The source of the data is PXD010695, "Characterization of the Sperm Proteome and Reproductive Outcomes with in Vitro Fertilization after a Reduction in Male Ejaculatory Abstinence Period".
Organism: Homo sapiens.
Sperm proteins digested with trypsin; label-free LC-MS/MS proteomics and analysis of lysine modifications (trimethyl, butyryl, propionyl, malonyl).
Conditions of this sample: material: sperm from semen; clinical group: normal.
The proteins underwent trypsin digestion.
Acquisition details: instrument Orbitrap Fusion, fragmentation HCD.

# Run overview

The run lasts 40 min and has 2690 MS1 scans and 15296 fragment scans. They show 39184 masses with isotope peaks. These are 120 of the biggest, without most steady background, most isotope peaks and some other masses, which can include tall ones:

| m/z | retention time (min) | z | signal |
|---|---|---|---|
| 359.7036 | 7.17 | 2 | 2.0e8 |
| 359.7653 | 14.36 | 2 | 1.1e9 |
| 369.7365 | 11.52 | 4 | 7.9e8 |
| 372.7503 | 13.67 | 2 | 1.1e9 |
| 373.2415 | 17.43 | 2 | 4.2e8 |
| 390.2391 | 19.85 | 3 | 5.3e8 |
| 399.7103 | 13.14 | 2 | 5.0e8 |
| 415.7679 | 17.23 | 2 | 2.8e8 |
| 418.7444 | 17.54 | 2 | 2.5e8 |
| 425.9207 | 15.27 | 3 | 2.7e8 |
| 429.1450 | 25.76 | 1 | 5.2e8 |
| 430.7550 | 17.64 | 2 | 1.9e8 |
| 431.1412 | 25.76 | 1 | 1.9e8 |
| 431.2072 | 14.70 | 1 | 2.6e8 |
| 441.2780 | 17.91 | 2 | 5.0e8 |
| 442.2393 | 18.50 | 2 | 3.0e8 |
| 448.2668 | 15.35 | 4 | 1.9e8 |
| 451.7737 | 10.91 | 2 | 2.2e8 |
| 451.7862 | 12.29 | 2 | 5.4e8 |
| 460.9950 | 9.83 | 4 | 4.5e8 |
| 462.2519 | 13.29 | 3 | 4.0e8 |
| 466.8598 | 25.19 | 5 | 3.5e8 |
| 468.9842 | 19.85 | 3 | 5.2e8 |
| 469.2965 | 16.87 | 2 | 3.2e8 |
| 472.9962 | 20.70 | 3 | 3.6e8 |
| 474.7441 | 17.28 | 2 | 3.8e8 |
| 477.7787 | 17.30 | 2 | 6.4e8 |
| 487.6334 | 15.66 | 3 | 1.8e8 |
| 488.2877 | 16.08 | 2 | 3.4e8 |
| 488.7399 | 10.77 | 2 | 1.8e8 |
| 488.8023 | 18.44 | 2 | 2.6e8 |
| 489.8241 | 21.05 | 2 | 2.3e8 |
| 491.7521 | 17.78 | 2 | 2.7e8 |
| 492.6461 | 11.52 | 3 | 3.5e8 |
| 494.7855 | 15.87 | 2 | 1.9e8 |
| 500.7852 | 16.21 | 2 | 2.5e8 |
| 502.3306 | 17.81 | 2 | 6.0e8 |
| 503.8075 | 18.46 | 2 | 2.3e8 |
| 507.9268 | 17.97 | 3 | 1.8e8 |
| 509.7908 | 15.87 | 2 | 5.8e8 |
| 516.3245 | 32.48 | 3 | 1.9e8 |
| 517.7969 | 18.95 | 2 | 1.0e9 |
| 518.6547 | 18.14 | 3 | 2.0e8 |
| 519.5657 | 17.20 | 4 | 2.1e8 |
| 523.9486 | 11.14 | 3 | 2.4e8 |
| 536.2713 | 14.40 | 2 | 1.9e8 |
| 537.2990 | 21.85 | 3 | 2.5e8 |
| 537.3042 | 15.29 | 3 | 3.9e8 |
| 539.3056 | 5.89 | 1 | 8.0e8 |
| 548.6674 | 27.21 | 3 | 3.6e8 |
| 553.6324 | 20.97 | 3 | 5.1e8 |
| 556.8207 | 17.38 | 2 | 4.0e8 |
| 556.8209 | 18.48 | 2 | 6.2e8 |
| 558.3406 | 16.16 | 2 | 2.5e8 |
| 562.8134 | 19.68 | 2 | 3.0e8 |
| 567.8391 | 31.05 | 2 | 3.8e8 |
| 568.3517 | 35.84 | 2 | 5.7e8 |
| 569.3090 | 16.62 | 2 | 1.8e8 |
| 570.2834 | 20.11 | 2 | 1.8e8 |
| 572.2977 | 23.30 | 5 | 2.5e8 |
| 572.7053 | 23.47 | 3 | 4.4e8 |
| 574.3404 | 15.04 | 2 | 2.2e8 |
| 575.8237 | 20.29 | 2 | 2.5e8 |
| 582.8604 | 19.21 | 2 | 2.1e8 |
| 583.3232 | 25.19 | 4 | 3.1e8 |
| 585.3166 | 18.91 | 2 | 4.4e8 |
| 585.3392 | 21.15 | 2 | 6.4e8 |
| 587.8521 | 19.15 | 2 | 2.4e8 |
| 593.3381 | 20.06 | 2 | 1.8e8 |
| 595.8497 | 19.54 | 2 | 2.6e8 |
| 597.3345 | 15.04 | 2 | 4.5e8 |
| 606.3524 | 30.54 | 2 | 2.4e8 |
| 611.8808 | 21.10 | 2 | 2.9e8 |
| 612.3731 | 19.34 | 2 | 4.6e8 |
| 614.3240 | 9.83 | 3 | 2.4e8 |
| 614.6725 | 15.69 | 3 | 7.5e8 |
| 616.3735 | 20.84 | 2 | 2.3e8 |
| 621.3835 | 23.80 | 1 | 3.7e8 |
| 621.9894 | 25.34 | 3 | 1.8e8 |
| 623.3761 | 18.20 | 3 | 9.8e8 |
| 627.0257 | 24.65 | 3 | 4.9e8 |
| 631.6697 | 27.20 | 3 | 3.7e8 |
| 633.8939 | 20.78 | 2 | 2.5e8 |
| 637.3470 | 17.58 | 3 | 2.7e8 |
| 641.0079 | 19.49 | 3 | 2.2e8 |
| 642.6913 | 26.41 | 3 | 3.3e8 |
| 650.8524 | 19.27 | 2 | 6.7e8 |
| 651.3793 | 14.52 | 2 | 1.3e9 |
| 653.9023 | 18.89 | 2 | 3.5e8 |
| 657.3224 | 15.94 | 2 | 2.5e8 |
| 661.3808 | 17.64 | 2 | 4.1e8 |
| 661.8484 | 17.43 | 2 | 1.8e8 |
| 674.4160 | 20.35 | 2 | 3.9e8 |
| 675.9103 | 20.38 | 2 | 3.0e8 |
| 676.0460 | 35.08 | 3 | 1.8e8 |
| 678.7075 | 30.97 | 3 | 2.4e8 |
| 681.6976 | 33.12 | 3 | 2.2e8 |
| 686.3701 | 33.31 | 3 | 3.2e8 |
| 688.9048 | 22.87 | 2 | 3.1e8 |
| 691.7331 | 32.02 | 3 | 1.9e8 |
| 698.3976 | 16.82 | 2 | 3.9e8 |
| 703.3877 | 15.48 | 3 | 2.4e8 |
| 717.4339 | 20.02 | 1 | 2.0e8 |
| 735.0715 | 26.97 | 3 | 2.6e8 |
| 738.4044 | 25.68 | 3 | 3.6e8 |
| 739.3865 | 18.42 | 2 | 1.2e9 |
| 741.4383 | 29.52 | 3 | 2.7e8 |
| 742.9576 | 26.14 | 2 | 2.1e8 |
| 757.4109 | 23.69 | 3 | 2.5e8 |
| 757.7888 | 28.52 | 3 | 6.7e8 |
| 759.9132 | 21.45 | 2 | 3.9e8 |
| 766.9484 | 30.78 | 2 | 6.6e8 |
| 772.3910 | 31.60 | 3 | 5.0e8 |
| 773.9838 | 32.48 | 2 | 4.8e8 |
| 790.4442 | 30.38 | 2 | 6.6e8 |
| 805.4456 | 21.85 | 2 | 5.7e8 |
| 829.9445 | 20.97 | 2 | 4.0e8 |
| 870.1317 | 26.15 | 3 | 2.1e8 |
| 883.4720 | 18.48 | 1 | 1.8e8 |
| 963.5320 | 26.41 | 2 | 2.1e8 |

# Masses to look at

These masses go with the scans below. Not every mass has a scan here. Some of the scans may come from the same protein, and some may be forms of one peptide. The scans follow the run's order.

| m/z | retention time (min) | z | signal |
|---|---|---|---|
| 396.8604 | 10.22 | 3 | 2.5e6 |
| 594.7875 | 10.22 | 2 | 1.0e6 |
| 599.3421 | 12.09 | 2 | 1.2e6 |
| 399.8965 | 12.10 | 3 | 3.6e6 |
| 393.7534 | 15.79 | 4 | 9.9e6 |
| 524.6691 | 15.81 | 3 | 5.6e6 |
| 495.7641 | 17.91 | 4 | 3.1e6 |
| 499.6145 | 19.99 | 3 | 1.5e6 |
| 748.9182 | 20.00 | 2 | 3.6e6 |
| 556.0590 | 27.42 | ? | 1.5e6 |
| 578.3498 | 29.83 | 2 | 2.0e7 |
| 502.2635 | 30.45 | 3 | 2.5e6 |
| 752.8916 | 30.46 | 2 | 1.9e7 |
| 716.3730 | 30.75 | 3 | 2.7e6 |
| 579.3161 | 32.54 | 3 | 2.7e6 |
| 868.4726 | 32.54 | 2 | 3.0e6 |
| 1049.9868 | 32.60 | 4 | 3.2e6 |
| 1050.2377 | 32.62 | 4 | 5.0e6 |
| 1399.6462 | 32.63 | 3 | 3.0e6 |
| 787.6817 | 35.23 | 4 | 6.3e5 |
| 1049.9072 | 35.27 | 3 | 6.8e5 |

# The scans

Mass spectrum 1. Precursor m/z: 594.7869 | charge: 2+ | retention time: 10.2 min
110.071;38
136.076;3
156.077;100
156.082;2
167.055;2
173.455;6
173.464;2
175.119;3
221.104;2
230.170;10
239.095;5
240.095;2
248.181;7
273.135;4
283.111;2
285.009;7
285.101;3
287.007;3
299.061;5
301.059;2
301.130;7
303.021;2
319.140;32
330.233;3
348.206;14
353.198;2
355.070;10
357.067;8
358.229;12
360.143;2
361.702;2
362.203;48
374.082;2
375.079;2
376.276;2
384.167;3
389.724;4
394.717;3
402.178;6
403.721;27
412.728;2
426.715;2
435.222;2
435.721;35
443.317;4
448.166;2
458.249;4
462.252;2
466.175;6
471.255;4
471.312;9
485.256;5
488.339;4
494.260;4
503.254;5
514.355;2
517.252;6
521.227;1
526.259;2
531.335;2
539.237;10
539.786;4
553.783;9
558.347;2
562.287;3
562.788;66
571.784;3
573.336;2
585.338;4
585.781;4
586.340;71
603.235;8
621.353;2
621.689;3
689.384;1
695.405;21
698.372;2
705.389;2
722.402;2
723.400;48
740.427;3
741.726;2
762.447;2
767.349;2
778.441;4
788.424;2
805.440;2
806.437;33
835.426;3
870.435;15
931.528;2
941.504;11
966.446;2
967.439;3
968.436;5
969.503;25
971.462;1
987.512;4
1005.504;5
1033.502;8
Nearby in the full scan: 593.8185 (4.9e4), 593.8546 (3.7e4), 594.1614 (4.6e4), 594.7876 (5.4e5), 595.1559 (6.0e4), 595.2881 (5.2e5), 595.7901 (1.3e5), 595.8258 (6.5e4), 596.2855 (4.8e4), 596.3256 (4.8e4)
Peaks accounted for: imm H at 110.071 | imm Y at 136.076 | y1+ at 156.077 | intact tag at 230.170 | int HM[Oxidation] at 285.101 | y2-H2O+ at 301.130 | y2+ at 319.140 | a1+ at 330.233 | b4-H2O++ at 353.198 | b1+ at 358.229 | b4++ at 362.203 | y3-CH4SO+ at 402.178 | b5-H2O++ at 426.715 | b5++ at 435.721 | a2+ at 443.317 | y3-H2O+ at 448.166 | y3+ at 466.175 | b2+ at 471.312 | b6++ at 517.252 | y4-CH4SO+ at 539.237 | a3+ at 558.347 | parent-CH4SO++ at 562.788 | parent-H2O++ at 585.781 | b3+ at 586.340 | y4+ at 603.235 | a4+ at 695.405 | b4-H2O+ at 705.389 | b4+ at 723.400 | y6-CH4SO+ at 767.349 | b5-CH4SO+ at 806.437 | b5+ at 870.435 | b6-CH4SO+ at 969.503 | a6+ at 1005.504 | b6+ at 1033.502
Peptide: [TMT6plex]-QIDHM[Oxidation]YH
Confidence: confident
Not ruled out: none

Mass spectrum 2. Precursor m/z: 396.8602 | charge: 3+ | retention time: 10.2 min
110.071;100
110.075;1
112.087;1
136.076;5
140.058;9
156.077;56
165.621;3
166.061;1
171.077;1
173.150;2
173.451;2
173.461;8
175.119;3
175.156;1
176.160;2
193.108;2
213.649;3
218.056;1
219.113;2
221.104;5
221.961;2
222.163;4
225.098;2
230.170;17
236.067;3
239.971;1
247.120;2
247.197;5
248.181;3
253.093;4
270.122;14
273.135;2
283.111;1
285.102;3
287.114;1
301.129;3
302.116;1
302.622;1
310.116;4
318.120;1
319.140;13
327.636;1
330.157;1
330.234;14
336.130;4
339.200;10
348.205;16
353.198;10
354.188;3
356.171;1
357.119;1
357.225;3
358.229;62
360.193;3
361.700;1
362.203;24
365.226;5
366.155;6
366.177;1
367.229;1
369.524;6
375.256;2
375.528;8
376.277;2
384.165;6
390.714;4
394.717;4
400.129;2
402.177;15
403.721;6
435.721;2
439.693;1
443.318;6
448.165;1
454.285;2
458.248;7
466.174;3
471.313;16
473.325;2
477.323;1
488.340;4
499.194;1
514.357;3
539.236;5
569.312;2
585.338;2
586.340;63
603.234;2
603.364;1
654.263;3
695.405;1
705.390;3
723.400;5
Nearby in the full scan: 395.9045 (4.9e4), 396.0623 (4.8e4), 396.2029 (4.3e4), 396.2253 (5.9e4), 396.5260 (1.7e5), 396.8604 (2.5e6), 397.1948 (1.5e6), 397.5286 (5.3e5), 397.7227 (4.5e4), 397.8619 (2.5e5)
Same neutral mass as scan 1, in a different charge state and at about the same time. The peaks in common include scan 1's b3+, b4+, b4++, b5++, y1+, y2+, y3+ and y4+.
Peaks accounted for: imm H at 110.071 | imm Y at 136.076 | y1+ at 156.077 | int DH-CO at 225.098 | intact tag at 230.170 | int DH at 253.093 | int HM[Oxidation] at 285.102 | y2-H2O+ at 301.129 | y2+ at 319.140 | a1+ at 330.234 | b4-H2O++ at 353.198 | b1+ at 358.229 | b4++ at 362.203 | int IDH at 366.177 | parent-CH4SO+++ at 375.528 | int DHM[Oxidation] at 400.129 | y3-CH4SO+ at 402.177 | b5++ at 435.721 | a2+ at 443.318 | y3-H2O+ at 448.165 | b2-NH3+ at 454.285 | y3+ at 466.174 | b2+ at 471.313 | y4-CH4SO+ at 539.236 | b3-NH3+ at 569.312 | b3+ at 586.340 | y4+ at 603.234 | y5-CH4SO+ at 654.263 | a4+ at 695.405 | b4-H2O+ at 705.390 | b4+ at 723.400
Peptide: [TMT6plex]-QIDHM[Oxidation]YH
Confidence: confident
Not ruled out: none

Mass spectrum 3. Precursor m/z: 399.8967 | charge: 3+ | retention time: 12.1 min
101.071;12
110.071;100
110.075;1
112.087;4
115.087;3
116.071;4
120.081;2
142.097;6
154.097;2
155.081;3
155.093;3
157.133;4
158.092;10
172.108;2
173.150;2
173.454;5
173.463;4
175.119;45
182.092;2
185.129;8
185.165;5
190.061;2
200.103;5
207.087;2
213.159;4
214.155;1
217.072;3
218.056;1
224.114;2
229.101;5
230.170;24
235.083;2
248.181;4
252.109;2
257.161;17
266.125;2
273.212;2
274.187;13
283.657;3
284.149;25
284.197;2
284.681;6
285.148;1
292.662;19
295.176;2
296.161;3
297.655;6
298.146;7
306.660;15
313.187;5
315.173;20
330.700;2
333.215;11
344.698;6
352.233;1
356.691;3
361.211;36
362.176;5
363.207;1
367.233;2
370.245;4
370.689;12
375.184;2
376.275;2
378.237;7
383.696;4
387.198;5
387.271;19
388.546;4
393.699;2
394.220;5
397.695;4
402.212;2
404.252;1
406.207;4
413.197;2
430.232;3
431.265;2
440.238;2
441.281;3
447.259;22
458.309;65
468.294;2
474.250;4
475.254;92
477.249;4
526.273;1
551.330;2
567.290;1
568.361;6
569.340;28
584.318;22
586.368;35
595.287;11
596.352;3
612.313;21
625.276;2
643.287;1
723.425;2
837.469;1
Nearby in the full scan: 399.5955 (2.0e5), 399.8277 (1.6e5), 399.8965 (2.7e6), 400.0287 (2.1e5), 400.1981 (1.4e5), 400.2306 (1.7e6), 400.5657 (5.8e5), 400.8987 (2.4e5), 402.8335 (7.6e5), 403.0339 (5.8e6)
Peaks accounted for: imm Q at 101.071 | imm H at 110.071 | imm R-NH3 at 112.087 | int AL-CO at 157.133 | y1-NH3+ at 158.092 | int QA-CO at 172.108 | y1+ at 175.119 | int AL at 185.129 | int LV-CO at 185.165 | int QA at 200.103 | int LV at 213.159 | int NH-CO at 224.114 | intact tag at 230.170 | int NH at 252.109 | y2-NH3+ at 257.161 | int HQ at 266.125 | y2+ at 274.187 | int ALV at 284.197 | b3-H2O++ at 297.655 | b3-NH3++ at 298.146 | b3++ at 306.660 | int QAL at 313.187 | a1+ at 333.215 | b1+ at 361.211 | b4-NH3++ at 362.176 | y3-NH3+ at 370.245 | b4++ at 370.689 | y3+ at 387.271 | parent-NH3+++ at 394.220 | b5-NH3++ at 397.695 | b5++ at 406.207 | y4-NH3+ at 441.281 | a2+ at 447.259 | y4+ at 458.309 | b2+ at 475.254 | y5-NH3+ at 569.340 | a3+ at 584.318 | y5+ at 586.368 | b3-NH3+ at 595.287 | b3+ at 612.313 | y6+ at 723.425 | y7+ at 837.469
Peptide: [TMT6plex]-MNHQALVR
Confidence: confident
Not ruled out: none

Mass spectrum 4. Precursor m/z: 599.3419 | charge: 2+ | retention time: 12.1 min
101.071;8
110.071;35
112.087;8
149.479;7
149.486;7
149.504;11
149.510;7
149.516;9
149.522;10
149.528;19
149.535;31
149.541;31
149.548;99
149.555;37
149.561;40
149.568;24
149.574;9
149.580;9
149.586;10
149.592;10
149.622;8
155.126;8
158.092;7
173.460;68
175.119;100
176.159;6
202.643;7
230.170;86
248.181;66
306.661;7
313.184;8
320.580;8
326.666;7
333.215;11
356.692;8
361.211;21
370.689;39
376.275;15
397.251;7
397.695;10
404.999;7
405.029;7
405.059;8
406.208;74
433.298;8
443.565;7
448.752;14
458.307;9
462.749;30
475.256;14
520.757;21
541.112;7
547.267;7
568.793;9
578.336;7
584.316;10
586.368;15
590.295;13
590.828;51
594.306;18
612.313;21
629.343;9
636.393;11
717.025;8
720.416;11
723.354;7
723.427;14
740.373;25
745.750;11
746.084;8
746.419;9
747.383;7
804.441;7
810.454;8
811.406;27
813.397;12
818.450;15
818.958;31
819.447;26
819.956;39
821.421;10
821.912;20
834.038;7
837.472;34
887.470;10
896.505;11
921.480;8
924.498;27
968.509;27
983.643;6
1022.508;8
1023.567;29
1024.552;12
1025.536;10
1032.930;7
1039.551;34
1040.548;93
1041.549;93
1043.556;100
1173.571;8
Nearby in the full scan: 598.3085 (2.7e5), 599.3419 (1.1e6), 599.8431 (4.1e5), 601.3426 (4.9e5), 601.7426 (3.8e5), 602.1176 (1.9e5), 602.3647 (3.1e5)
Same neutral mass as scan 3, in a different charge state and at about the same time. Recurring here: that scan's b3+, b4++, b5++, y1+, y4+, y5+, y6+ and y7+.
Peaks accounted for: imm Q at 101.071 | imm H at 110.071 | imm R-NH3 at 112.087 | y1-NH3+ at 158.092 | y1+ at 175.119 | intact tag at 230.170 | a1+ at 333.215 | b1+ at 361.211 | b4++ at 370.689 | b5-NH3++ at 397.695 | b5++ at 406.208 | y4+ at 458.307 | b6++ at 462.749 | b2+ at 475.256 | a3+ at 584.316 | y5+ at 586.368 | parent-NH3++ at 590.828 | b3-H2O+ at 594.306 | b3+ at 612.313 | b4-NH3+ at 723.354 | y6+ at 723.427 | b4+ at 740.373 | b5+ at 811.406 | y7+ at 837.472 | b6+ at 924.498 | b7+ at 1023.567
Peptide: [TMT6plex]-MNHQALVR
Confidence: confident
Not ruled out: none

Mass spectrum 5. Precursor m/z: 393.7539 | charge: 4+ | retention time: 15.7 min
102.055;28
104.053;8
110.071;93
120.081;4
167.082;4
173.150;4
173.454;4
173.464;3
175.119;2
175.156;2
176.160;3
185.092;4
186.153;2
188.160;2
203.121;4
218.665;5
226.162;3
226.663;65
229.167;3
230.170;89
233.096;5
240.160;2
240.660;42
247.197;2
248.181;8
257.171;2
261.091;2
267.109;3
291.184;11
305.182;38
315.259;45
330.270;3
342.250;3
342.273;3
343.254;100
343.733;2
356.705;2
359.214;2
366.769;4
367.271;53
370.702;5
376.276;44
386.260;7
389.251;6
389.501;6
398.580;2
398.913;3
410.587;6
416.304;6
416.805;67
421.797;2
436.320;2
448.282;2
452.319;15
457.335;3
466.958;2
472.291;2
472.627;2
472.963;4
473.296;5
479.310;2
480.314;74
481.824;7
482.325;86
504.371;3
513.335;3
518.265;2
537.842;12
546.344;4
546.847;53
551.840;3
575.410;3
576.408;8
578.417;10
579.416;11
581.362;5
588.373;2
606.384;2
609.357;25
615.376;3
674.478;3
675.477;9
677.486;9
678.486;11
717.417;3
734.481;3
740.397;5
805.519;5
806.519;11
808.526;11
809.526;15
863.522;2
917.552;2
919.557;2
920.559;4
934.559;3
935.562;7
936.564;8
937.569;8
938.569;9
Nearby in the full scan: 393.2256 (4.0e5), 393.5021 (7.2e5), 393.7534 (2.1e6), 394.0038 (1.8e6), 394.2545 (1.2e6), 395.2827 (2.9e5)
Peaks accounted for: imm E at 102.055 | imm M at 104.053 | imm H at 110.071 | intact tag at 230.170 | int EM-CO at 233.096 | b2++ at 240.660 | int EM at 261.091 | int HE at 267.109 | b3++ at 305.182 | a1+ at 315.259 | b1+ at 343.254 | y2++ at 367.271 | b4++ at 370.702 | y1+ at 376.276 | parent-H2O++++ at 389.251 | parent-NH3++++ at 389.501 | y6+++ at 410.587 | y3++ at 416.805 | a2+ at 452.319 | int VK[TMT6plex] at 457.335 | b2+ at 480.314 | y4++ at 482.325 | y5-H2O++ at 537.842 | y5++ at 546.847 | a3+ at 581.362 | int MVK[TMT6plex] at 588.373 | b3+ at 609.357 | y6++ at 615.376 | int EMVK[TMT6plex] at 717.417 | b4+ at 740.397
Peptide: [TMT6plex]-IHEMVK[TMT6plex]K[TMT6plex]
Confidence: confident
Not ruled out: none

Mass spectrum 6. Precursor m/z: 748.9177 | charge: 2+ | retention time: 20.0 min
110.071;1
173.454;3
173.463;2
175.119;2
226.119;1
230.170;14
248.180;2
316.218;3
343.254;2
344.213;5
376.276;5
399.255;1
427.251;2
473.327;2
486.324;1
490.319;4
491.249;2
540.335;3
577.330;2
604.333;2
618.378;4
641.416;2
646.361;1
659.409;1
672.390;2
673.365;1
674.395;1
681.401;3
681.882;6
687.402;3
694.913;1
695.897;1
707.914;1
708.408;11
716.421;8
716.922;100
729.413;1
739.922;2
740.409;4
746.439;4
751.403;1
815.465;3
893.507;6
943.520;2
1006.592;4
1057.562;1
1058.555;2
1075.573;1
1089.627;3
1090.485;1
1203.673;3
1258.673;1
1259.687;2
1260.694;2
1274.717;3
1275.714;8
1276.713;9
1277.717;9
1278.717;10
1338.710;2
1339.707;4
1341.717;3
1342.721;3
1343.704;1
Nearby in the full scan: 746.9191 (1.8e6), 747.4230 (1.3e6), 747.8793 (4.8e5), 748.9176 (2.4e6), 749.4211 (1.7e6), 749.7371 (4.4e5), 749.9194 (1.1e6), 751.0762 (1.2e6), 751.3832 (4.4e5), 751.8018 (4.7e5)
Peaks accounted for: intact tag at 230.170 | a1+ at 316.218 | b1+ at 344.213 | y1+ at 376.276 | b2-CH4SO+ at 427.251 | y2+ at 490.319 | b2+ at 491.249 | b3-CH4SO+ at 540.335 | b3+ at 604.333 | y3+ at 618.378 | b4-CH4SO+ at 687.402 | parent-CH4SO++ at 716.922 | y4-NH3+ at 729.413 | parent-NH3++ at 740.409 | y4+ at 746.439 | b4+ at 751.403 | b5-CH4SO+ at 815.465 | y5+ at 893.507 | b6-CH4SO+ at 943.520 | y6+ at 1006.592 | b7-CH4SO+ at 1057.562 | y7-CH4SO+ at 1089.627
Peptide: [TMT6plex]-NM[Oxidation]LFQQNK[TMT6plex]
Confidence: confident
Not ruled out: none

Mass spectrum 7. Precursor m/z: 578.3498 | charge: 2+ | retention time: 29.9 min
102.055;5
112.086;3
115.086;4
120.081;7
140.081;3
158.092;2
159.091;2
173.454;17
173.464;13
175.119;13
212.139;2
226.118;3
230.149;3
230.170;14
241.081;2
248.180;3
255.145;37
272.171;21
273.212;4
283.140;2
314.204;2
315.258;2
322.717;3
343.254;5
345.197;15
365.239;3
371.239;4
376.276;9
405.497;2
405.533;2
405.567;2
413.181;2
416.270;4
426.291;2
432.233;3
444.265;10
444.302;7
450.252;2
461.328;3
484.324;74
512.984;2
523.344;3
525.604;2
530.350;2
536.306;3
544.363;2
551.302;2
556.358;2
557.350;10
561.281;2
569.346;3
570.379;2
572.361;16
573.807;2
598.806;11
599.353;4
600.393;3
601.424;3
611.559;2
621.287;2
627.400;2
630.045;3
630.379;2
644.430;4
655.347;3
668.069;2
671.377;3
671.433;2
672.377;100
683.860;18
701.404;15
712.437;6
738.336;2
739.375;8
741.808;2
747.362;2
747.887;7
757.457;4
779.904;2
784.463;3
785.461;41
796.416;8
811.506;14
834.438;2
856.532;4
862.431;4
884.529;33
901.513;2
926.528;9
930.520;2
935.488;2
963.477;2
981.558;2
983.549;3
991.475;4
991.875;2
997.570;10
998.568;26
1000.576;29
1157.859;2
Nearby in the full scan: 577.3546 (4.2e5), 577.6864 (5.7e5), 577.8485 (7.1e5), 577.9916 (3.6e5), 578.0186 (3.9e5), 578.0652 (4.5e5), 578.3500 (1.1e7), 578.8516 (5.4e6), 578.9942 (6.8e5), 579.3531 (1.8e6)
Peaks accounted for: imm R-NH3 at 112.086 | y1-NH3+ at 158.092 | y1+ at 175.119 | intact tag at 230.170 | y2-NH3+ at 255.145 | y2+ at 272.171 | b1+ at 345.197 | y3+ at 371.239 | a2+ at 416.270 | b2+ at 444.265 | y4+ at 484.324 | b3+ at 557.350 | parent-H2O++ at 569.346 | y5+ at 599.353 | b4+ at 672.377 | y6+ at 712.437 | b5+ at 785.461 | y7+ at 811.506 | a6+ at 856.532 | b6+ at 884.529
Peptide: [TMT6plex]-DVLDLVPR
Confidence: confident
Not ruled out: none

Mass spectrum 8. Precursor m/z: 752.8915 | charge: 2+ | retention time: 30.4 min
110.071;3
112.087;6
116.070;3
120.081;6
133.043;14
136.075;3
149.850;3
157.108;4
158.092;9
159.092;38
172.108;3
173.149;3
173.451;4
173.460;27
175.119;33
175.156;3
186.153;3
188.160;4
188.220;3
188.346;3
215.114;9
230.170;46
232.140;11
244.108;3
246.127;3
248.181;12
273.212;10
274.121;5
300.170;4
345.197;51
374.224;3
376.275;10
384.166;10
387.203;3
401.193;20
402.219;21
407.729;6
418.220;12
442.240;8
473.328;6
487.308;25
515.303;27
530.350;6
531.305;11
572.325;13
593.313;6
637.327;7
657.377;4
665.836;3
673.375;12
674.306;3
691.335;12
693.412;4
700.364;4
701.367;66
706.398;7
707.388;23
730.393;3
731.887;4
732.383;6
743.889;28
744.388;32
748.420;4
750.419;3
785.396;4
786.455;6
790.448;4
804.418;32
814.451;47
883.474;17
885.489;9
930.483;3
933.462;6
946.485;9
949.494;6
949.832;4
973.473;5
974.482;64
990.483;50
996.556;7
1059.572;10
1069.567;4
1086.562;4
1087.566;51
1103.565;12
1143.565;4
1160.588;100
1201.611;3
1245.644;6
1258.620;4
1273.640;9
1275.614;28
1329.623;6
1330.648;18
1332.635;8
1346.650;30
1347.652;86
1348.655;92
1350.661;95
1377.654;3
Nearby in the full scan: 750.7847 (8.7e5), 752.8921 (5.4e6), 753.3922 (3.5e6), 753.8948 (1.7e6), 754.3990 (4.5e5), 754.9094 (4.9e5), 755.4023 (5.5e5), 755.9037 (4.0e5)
Peaks accounted for: imm R-NH3 at 112.087 | imm C(cam) at 133.043 | y1-H2O+ at 157.108 | y1-NH3+ at 158.092 | imm W at 159.092 | y1+ at 175.119 | y2-NH3+ at 215.114 | intact tag at 230.170 | y2+ at 232.140 | int WG at 244.108 | int IC[Carbamidomethyl]-CO at 246.127 | int IC[Carbamidomethyl] at 274.121 | int LW at 300.170 | b1+ at 345.197 | a2+ at 374.224 | int IC[Carbamidomethyl]L at 387.203 | y3-NH3+ at 401.193 | b2+ at 402.219 | y3+ at 418.220 | a3+ at 487.308 | b3+ at 515.303 | y4+ at 531.305 | b4+ at 572.325 | a5+ at 673.375 | y5-NH3+ at 674.306 | y5+ at 691.335 | b5+ at 701.367 | parent-H2O++ at 743.889 | parent-H2O++ M+1 at 744.388 | a6+ at 786.455 | y6+ at 804.418 | b6+ at 814.451 | y7+ at 933.462 | a7+ at 946.485 | b7+ at 974.482 | y8+ at 990.483 | a8+ at 1059.572 | b8+ at 1087.566 | y9+ at 1103.565 | y10-NH3+ at 1143.565 | y10+ at 1160.588 | a9+ at 1245.644 | b9+ at 1273.640
Peptide: [TMT6plex]-DGIGEIC[Carbamidomethyl]LWGR
Confidence: confident
Not ruled out: none

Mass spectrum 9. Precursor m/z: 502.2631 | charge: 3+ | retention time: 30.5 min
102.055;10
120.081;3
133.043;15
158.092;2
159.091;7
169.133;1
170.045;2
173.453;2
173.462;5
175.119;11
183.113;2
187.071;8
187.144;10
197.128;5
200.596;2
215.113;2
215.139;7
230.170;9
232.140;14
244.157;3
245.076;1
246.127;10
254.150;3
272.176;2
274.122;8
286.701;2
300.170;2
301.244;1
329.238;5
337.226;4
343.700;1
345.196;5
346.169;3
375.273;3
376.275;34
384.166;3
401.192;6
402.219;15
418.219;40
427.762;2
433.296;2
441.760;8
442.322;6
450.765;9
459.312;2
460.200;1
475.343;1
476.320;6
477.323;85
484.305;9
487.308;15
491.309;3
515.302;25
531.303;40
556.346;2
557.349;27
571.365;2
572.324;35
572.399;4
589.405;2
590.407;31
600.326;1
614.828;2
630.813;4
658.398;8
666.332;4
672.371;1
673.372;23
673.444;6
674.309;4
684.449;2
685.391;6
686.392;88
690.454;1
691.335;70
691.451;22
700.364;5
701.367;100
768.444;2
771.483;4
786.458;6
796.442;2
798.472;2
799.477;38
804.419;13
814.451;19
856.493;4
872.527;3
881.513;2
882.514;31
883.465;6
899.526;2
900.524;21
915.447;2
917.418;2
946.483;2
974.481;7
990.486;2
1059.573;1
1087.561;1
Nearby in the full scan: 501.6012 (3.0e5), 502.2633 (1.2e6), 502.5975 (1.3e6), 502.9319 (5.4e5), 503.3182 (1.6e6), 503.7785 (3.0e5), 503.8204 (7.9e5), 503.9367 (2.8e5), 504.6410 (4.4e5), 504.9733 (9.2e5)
Same neutral mass as scan 8, in a different charge state and at about the same time. Shared peaks include scan 8's b8+, y1+, y2+, y3+, y4+, y5+, y6+ and y8+.
Peaks accounted for: imm E at 102.055 | imm C(cam) at 133.043 | y1-NH3+ at 158.092 | imm W at 159.091 | y1+ at 175.119 | y2-NH3+ at 215.113 | intact tag at 230.170 | y2+ at 232.140 | b1+ at 345.196 | y5++ at 346.169 | y3-NH3+ at 401.192 | b2+ at 402.219 | y3+ at 418.219 | int C[Carbamidomethyl]LW at 460.200 | a3+ at 487.308 | b3+ at 515.302 | y4+ at 531.303 | b4+ at 572.324 | a5+ at 673.372 | y5-NH3+ at 674.309 | y5+ at 691.335 | b5+ at 701.367 | a6+ at 786.458 | b6-H2O+ at 796.442 | y6+ at 804.419 | b6+ at 814.451 | y7-H2O+ at 915.447 | a7+ at 946.483 | b7+ at 974.481 | y8+ at 990.486 | a8+ at 1059.573 | b8+ at 1087.561
Peptide: [TMT6plex]-DGIGEIC[Carbamidomethyl]LWGR
Confidence: confident
Not ruled out: none

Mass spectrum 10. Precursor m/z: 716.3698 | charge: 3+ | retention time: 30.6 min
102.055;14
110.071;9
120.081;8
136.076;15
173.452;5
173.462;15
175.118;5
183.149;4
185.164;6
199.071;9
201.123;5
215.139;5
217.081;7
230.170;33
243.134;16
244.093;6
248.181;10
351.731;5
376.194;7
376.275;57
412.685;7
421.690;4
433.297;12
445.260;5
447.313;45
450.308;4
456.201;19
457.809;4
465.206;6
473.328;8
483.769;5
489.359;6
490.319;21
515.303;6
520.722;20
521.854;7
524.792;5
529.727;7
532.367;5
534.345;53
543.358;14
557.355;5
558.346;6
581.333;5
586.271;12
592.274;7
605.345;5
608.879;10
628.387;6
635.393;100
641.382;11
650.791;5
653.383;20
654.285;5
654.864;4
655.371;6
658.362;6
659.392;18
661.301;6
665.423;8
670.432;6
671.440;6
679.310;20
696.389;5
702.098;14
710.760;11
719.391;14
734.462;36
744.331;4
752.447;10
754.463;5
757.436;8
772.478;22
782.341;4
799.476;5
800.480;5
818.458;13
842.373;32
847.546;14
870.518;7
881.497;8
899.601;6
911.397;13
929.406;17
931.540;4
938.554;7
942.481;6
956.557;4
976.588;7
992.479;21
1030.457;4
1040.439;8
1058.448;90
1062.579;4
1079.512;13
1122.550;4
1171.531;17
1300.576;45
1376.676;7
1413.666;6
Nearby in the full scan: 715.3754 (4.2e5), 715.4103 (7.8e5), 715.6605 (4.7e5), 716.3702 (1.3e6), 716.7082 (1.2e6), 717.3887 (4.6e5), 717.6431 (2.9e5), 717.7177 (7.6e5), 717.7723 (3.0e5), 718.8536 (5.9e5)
Peaks accounted for: imm E at 102.055 | imm Y at 136.076 | int SE-H2O at 199.071 | int VT at 201.123 | int EL-CO at 215.139 | int SE at 217.081 | intact tag at 230.170 | int EL at 243.134 | y1+ at 376.275 | y2+ at 447.313 | y3+ at 534.345 | b3+ at 592.274 | y4+ at 635.393 | y10++ at 653.383 | b4-H2O+ at 661.301 | b4+ at 679.310 | y5+ at 734.462 | b5+ at 842.373 | y6+ at 847.546 | b6-H2O+ at 911.397 | b6+ at 929.406 | y7+ at 976.588 | a7+ at 1030.457 | b7-H2O+ at 1040.439 | b7+ at 1058.448 | b8+ at 1171.531 | b9+ at 1300.576 | b10+ at 1413.666
Peptide: [TMT6plex]-MC[Carbamidomethyl]ASYSELELVTSAK[TMT6plex]
Confidence: fairly confident
Not ruled out: none

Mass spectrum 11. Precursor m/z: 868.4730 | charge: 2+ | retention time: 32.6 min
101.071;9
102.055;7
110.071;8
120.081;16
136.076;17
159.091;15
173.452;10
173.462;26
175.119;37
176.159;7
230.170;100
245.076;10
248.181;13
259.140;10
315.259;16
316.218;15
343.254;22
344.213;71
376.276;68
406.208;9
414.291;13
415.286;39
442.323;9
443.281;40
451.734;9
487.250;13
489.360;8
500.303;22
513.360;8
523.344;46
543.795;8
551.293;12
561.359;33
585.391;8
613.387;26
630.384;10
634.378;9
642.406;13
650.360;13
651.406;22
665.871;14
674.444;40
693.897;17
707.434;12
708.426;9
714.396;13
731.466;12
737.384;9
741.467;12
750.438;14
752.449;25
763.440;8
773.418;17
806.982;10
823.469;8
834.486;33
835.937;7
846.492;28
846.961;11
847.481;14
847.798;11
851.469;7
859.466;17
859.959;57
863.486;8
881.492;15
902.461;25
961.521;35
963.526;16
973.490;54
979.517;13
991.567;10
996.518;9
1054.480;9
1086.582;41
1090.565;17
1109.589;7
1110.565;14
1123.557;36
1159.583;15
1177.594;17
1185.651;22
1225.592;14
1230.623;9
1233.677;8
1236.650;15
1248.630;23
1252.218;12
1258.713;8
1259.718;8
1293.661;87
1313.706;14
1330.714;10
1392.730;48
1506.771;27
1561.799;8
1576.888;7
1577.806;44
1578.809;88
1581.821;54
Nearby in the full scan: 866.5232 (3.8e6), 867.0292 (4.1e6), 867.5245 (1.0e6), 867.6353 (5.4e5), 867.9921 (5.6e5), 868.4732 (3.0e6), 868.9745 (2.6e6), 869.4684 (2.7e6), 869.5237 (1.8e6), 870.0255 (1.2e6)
Peaks accounted for: imm Q at 101.071 | imm E at 102.055 | imm F at 120.081 | y1+ at 175.119 | intact tag at 230.170 | y2-NH3+ at 259.140 | a1+ at 316.218 | b1+ at 344.213 | y3-NH3+ at 406.208 | a2+ at 415.286 | b2+ at 443.281 | b3+ at 500.303 | y4+ at 551.293 | a4+ at 585.391 | b4+ at 613.387 | y5+ at 650.360 | y6+ at 763.440 | b5+ at 773.418 | y7+ at 834.486 | parent-H2O++ at 859.466 | parent-NH3++ at 859.959 | b6+ at 902.461 | y8+ at 963.526 | b7+ at 973.490 | b8+ at 1086.582 | y9+ at 1123.557 | b9+ at 1185.651 | y10+ at 1236.650 | y11+ at 1293.661 | b10+ at 1313.706 | y12+ at 1392.730
Peptide: [TMT6plex]-NVGLC[Carbamidomethyl]EAIVQFTR
Confidence: confident
Not ruled out: none

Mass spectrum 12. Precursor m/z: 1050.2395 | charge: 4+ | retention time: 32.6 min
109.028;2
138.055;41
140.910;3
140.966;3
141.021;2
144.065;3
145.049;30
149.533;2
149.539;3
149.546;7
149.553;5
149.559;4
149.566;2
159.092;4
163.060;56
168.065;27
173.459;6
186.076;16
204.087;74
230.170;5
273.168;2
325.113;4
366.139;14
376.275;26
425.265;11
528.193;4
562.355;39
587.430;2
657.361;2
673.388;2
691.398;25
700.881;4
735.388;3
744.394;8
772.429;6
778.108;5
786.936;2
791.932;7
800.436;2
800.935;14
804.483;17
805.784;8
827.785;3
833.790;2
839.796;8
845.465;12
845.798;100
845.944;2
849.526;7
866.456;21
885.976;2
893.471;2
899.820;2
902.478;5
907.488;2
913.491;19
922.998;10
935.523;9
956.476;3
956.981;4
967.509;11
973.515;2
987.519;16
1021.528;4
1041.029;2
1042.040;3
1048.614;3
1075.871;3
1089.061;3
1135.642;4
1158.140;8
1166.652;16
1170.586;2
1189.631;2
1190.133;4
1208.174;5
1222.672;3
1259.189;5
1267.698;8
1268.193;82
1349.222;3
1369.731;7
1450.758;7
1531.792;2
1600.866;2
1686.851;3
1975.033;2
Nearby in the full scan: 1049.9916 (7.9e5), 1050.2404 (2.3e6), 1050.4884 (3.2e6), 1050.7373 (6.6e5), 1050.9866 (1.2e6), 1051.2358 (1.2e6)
Peaks accounted for: HexNAc fragment at 138.055 | HexNAc fragment at 144.065 | imm W at 159.092 | HexNAc-2H2O at 168.065 | HexNAc-H2O at 186.076 | HexNAc at 204.087 | intact tag at 230.170 | y2-NH3++ at 273.168 | HexHexNAc at 366.139 | y1+ at 376.275 | b3++ at 425.265 | Hex2HexNAc at 528.193 | y2+ at 562.355 | b1+ at 587.430 | y3-H2O+ at 673.388 | y3+ at 691.398 | Y0+++ at 778.108 | y4+ at 804.483 | Y1+++ at 845.798 | b3+ at 849.526 | b11++ at 885.976 | Y2+++ at 913.491 | y5+ at 935.523 | Y3+++ at 967.509 | Y4+++ at 1021.528 | y6+ at 1048.614 | y7+ at 1135.642 | Y0++ at 1166.652 | y8+ at 1222.672 | Y1++ at 1268.193 | y9+ at 1369.731 | Y3++ at 1450.758 | Y4++ at 1531.792
Peptide: [TMT6plex]-K[TMT6plex]FDN[Glycan:HexNAc2Hex9]FSSLMLEWK[TMT6plex] as its M+1 isotope
Confidence: fairly confident
Not ruled out: none

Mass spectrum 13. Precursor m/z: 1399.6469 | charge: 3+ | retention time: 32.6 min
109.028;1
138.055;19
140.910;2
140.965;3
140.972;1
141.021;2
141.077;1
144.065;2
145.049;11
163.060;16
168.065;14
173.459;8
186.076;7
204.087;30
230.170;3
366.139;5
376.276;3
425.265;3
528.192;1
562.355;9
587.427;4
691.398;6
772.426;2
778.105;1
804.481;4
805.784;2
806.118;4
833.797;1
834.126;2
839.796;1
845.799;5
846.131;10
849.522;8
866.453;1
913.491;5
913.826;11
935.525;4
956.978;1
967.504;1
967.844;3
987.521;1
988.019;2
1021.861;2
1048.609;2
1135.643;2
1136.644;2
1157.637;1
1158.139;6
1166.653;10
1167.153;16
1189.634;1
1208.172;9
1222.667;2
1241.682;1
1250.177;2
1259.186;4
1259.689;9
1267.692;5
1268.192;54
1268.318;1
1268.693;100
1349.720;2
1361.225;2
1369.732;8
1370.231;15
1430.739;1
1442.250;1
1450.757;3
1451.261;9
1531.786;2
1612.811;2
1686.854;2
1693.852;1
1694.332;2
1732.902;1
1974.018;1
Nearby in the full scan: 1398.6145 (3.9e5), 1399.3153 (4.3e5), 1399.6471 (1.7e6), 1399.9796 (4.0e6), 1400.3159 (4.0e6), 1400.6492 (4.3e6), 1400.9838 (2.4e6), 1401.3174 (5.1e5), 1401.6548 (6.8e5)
Peaks accounted for: HexNAc fragment at 138.055 | HexNAc fragment at 144.065 | HexNAc-2H2O at 168.065 | HexNAc-H2O at 186.076 | HexNAc at 204.087 | intact tag at 230.170 | HexHexNAc at 366.139 | y1+ at 376.276 | b3++ at 425.265 | Hex2HexNAc at 528.192 | y2+ at 562.355 | b1+ at 587.427 | y3+ at 691.398 | Y0+++ at 778.105 | y4+ at 804.481 | Y1+++ at 845.799 | Y1+++ M+1 at 846.131 | b3+ at 849.522 | Y2+++ at 913.491 | Y2+++ M+1 at 913.826 | y5+ at 935.525 | Y3+++ at 967.504 | Y3+++ M+1 at 967.844 | y6+ at 1048.609 | y7+ at 1135.643 | y7+ M+1 at 1136.644 | Y0++ at 1166.653 | Y0++ M+1 at 1167.153 | y8+ at 1222.667 | Y1++ at 1268.192 | Y1++ M+1 at 1268.693 | y9+ at 1369.732 | Y3++ at 1450.757 | Y3++ M+1 at 1451.261 | Y4++ at 1531.786 | Y5++ at 1612.811
Peptide: [TMT6plex]-K[TMT6plex]FDN[Glycan:HexNAc2Hex9]FSSLMLEWK[TMT6plex]
Confidence: fairly confident
Not ruled out: none

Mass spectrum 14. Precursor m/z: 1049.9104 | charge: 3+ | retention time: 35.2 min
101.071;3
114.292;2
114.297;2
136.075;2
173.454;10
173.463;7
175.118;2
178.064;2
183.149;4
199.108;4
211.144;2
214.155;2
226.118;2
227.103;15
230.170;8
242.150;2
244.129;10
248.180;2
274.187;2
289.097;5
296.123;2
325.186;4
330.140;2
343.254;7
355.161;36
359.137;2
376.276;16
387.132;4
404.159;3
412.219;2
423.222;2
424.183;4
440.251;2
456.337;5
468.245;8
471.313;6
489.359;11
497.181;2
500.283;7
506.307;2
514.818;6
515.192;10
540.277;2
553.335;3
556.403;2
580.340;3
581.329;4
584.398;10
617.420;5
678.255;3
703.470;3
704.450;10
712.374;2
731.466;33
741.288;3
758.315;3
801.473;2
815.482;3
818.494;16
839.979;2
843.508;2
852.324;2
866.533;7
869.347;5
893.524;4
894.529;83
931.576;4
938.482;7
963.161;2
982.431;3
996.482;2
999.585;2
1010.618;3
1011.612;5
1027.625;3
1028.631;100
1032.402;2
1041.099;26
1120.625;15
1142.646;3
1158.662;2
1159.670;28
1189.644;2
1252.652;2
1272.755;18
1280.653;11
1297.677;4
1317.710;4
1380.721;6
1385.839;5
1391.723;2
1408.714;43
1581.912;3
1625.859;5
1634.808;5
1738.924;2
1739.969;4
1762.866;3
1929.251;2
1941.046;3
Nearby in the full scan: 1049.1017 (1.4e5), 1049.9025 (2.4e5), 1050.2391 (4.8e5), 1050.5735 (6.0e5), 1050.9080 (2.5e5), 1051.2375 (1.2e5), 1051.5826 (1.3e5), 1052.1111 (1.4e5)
Peaks accounted for: imm Q at 101.071 | imm Y at 136.075 | int PI-CO at 183.149 | int PE-CO at 199.108 | int PI at 211.144 | int QL-CO at 214.155 | int QP at 226.118 | int PE at 227.103 | intact tag at 230.170 | int QL at 242.150 | int C[Carbamidomethyl]Q at 289.097 | int PIN at 325.186 | int NSQ at 330.140 | b1+ at 343.254 | int QPE at 355.161 | y1+ at 376.276 | int PEC[Carbamidomethyl] at 387.132 | int PINS at 412.219 | int PEQI at 468.245 | b2+ at 471.313 | y2+ at 489.359 | y7-NH3++ at 506.307 | y7++ at 514.818 | int PEC[Carbamidomethyl]Q at 515.192 | int PINSQ at 540.277 | a3+ at 556.403 | y8++ at 580.340 | int PEQIL at 581.329 | b3+ at 584.398 | y3+ at 617.420 | a4+ at 703.470 | y4+ at 704.450 | int PEQILM at 712.374 | b4+ at 731.466 | int PEC[Carbamidomethyl]QPE at 741.288 | y5-NH3+ at 801.473 | y5+ at 818.494 | a5+ at 866.533 | b5+ at 894.529 | y6+ at 931.576 | y7-H2O+ at 1010.618 | y7-NH3+ at 1011.612 | y7+ at 1028.631 | b7+ at 1120.625 | y8-NH3+ at 1142.646 | y8+ at 1159.670 | a8+ at 1252.652 | y9+ at 1272.755 | b8+ at 1280.653 | a9+ at 1380.721 | y10+ at 1385.839 | b9+ at 1408.714 | b11+ at 1634.808 | b12+ at 1762.866
Peptide: [TMT6plex]-LQLFYPEC[Carbamidomethyl]QPEQILMPINSQLK[TMT6plex]
Confidence: fairly confident
Not ruled out: none

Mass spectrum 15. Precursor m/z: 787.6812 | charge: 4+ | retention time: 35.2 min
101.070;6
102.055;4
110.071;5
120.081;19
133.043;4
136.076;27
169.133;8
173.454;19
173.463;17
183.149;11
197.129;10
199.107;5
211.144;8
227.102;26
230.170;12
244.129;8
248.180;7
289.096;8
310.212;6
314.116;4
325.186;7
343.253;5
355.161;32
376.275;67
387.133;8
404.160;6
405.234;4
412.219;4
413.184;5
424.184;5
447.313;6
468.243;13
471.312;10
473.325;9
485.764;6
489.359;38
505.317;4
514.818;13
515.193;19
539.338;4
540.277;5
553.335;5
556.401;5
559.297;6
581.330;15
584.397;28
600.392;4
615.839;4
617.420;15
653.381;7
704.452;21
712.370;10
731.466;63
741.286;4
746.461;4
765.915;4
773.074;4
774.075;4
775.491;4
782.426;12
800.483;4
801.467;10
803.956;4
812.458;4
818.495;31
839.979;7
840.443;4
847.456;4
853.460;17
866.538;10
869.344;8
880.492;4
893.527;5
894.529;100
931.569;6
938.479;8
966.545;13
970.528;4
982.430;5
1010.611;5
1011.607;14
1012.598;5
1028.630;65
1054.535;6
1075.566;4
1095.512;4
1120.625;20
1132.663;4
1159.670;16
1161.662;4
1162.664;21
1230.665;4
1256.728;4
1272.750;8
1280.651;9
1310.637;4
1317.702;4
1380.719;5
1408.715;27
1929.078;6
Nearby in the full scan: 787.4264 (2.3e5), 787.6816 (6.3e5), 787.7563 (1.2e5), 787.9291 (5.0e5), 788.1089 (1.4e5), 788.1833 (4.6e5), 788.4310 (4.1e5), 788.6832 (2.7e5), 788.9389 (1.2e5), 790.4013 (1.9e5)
Same neutral mass as scan 14, at another charge and at about the same time. The peaks in common include scan 14's y3+, y4+, y5+, y6+, y7+, y7++, y8+ and y9+.
Peaks accounted for: imm Q at 101.070 | imm E at 102.055 | imm F at 120.081 | imm C(cam) at 133.043 | imm Y at 136.076 | int PI-CO at 183.149 | int PE-CO at 199.107 | int PI at 211.144 | int PE at 227.102 | intact tag at 230.170 | int C[Carbamidomethyl]Q at 289.096 | int PIN at 325.186 | b1+ at 343.253 | int QPE at 355.161 | y1+ at 376.275 | int PEC[Carbamidomethyl] at 387.133 | int PINS at 412.219 | int PEQI at 468.243 | b2+ at 471.312 | y2+ at 489.359 | y7++ at 514.818 | int PEC[Carbamidomethyl]Q at 515.193 | int PINSQ at 540.277 | a3+ at 556.401 | int PEQIL at 581.330 | b3+ at 584.397 | y3-NH3+ at 600.392 | y3+ at 617.420 | y4+ at 704.452 | int PEQILM at 712.370 | b4+ at 731.466 | int PEC[Carbamidomethyl]QPE at 741.286 | y5-H2O+ at 800.483 | y5-NH3+ at 801.467 | y5+ at 818.495 | a5+ at 866.538 | b5+ at 894.529 | y6+ at 931.569 | y7-H2O+ at 1010.611 | y7-NH3+ at 1011.607 | y7+ at 1028.630 | b7+ at 1120.625 | y8+ at 1159.670 | y9+ at 1272.750 | b8+ at 1280.651 | a9+ at 1380.719 | b9+ at 1408.715
Peptide: [TMT6plex]-LQLFYPEC[Carbamidomethyl]QPEQILMPINSQLK[TMT6plex]
Confidence: confident
Not ruled out: none

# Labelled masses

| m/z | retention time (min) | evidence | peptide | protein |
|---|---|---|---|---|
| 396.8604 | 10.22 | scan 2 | [TMT6plex]-QIDHM[Oxidation]YH | ACSBG2 |
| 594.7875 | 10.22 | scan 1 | [TMT6plex]-QIDHM[Oxidation]YH | ACSBG2 |
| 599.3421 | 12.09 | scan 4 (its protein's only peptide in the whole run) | [TMT6plex]-MNHQALVR | BPNT2 (rests on one peptide) |
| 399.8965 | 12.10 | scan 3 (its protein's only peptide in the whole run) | [TMT6plex]-MNHQALVR | BPNT2 (rests on one peptide) |
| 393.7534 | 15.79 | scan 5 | [TMT6plex]-IHEMVK[TMT6plex]K[TMT6plex] | ACSBG2 |
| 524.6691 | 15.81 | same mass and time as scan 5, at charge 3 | [TMT6plex]-IHEMVK[TMT6plex]K[TMT6plex] | ACSBG2 |
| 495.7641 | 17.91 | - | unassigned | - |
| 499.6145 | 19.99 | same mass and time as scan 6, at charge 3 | [TMT6plex]-NM[Oxidation]LFQQNK[TMT6plex] | ACSBG2 |
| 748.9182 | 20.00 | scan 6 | [TMT6plex]-NM[Oxidation]LFQQNK[TMT6plex] | ACSBG2 |
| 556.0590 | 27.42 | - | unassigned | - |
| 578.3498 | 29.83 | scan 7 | [TMT6plex]-DVLDLVPR | NUP210L |
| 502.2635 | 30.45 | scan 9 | [TMT6plex]-DGIGEIC[Carbamidomethyl]LWGR | ACSBG2 |
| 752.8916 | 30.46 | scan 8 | [TMT6plex]-DGIGEIC[Carbamidomethyl]LWGR | ACSBG2 |
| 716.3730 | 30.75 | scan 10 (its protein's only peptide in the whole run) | [TMT6plex]-MC[Carbamidomethyl]ASYSELELVTSAK[TMT6plex] | DPEP2 (rests on one peptide) |
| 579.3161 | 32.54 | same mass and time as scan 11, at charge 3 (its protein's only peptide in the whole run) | [TMT6plex]-NVGLC[Carbamidomethyl]EAIVQFTR | CCZ1 (rests on one peptide) |
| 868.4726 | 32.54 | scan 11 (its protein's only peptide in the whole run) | [TMT6plex]-NVGLC[Carbamidomethyl]EAIVQFTR | CCZ1 (rests on one peptide) |
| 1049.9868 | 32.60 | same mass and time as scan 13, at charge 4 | [TMT6plex]-K[TMT6plex]FDN[Glycan:HexNAc2Hex9]FSSLMLEWK[TMT6plex] | NUP210L |
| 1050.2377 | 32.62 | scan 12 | [TMT6plex]-K[TMT6plex]FDN[Glycan:HexNAc2Hex9]FSSLMLEWK[TMT6plex] as its M+1 isotope | NUP210L |
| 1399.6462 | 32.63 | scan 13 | [TMT6plex]-K[TMT6plex]FDN[Glycan:HexNAc2Hex9]FSSLMLEWK[TMT6plex] | NUP210L |
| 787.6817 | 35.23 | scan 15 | [TMT6plex]-LQLFYPEC[Carbamidomethyl]QPEQILMPINSQLK[TMT6plex] | NUP210L |
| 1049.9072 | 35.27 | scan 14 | [TMT6plex]-LQLFYPEC[Carbamidomethyl]QPEQILMPINSQLK[TMT6plex] | NUP210L |

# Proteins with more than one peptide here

- Scans 1, 2, 5, 6, 8 and 9: 4 peptides of Long-chain-fatty-acid--CoA ligase ACSBG2 (ACSBG2, Q5FVE4). These scans cover residues 327-333, 451-469 and 660-666 of its 666 residues.
- Scans 7, 12, 13, 14 and 15: 3 peptides of Nuclear pore membrane glycoprotein 210-like (NUP210L, Q5VU65). These scans cover residues 809-821, 1222-1229 and 1290-1311 of its 1888 residues.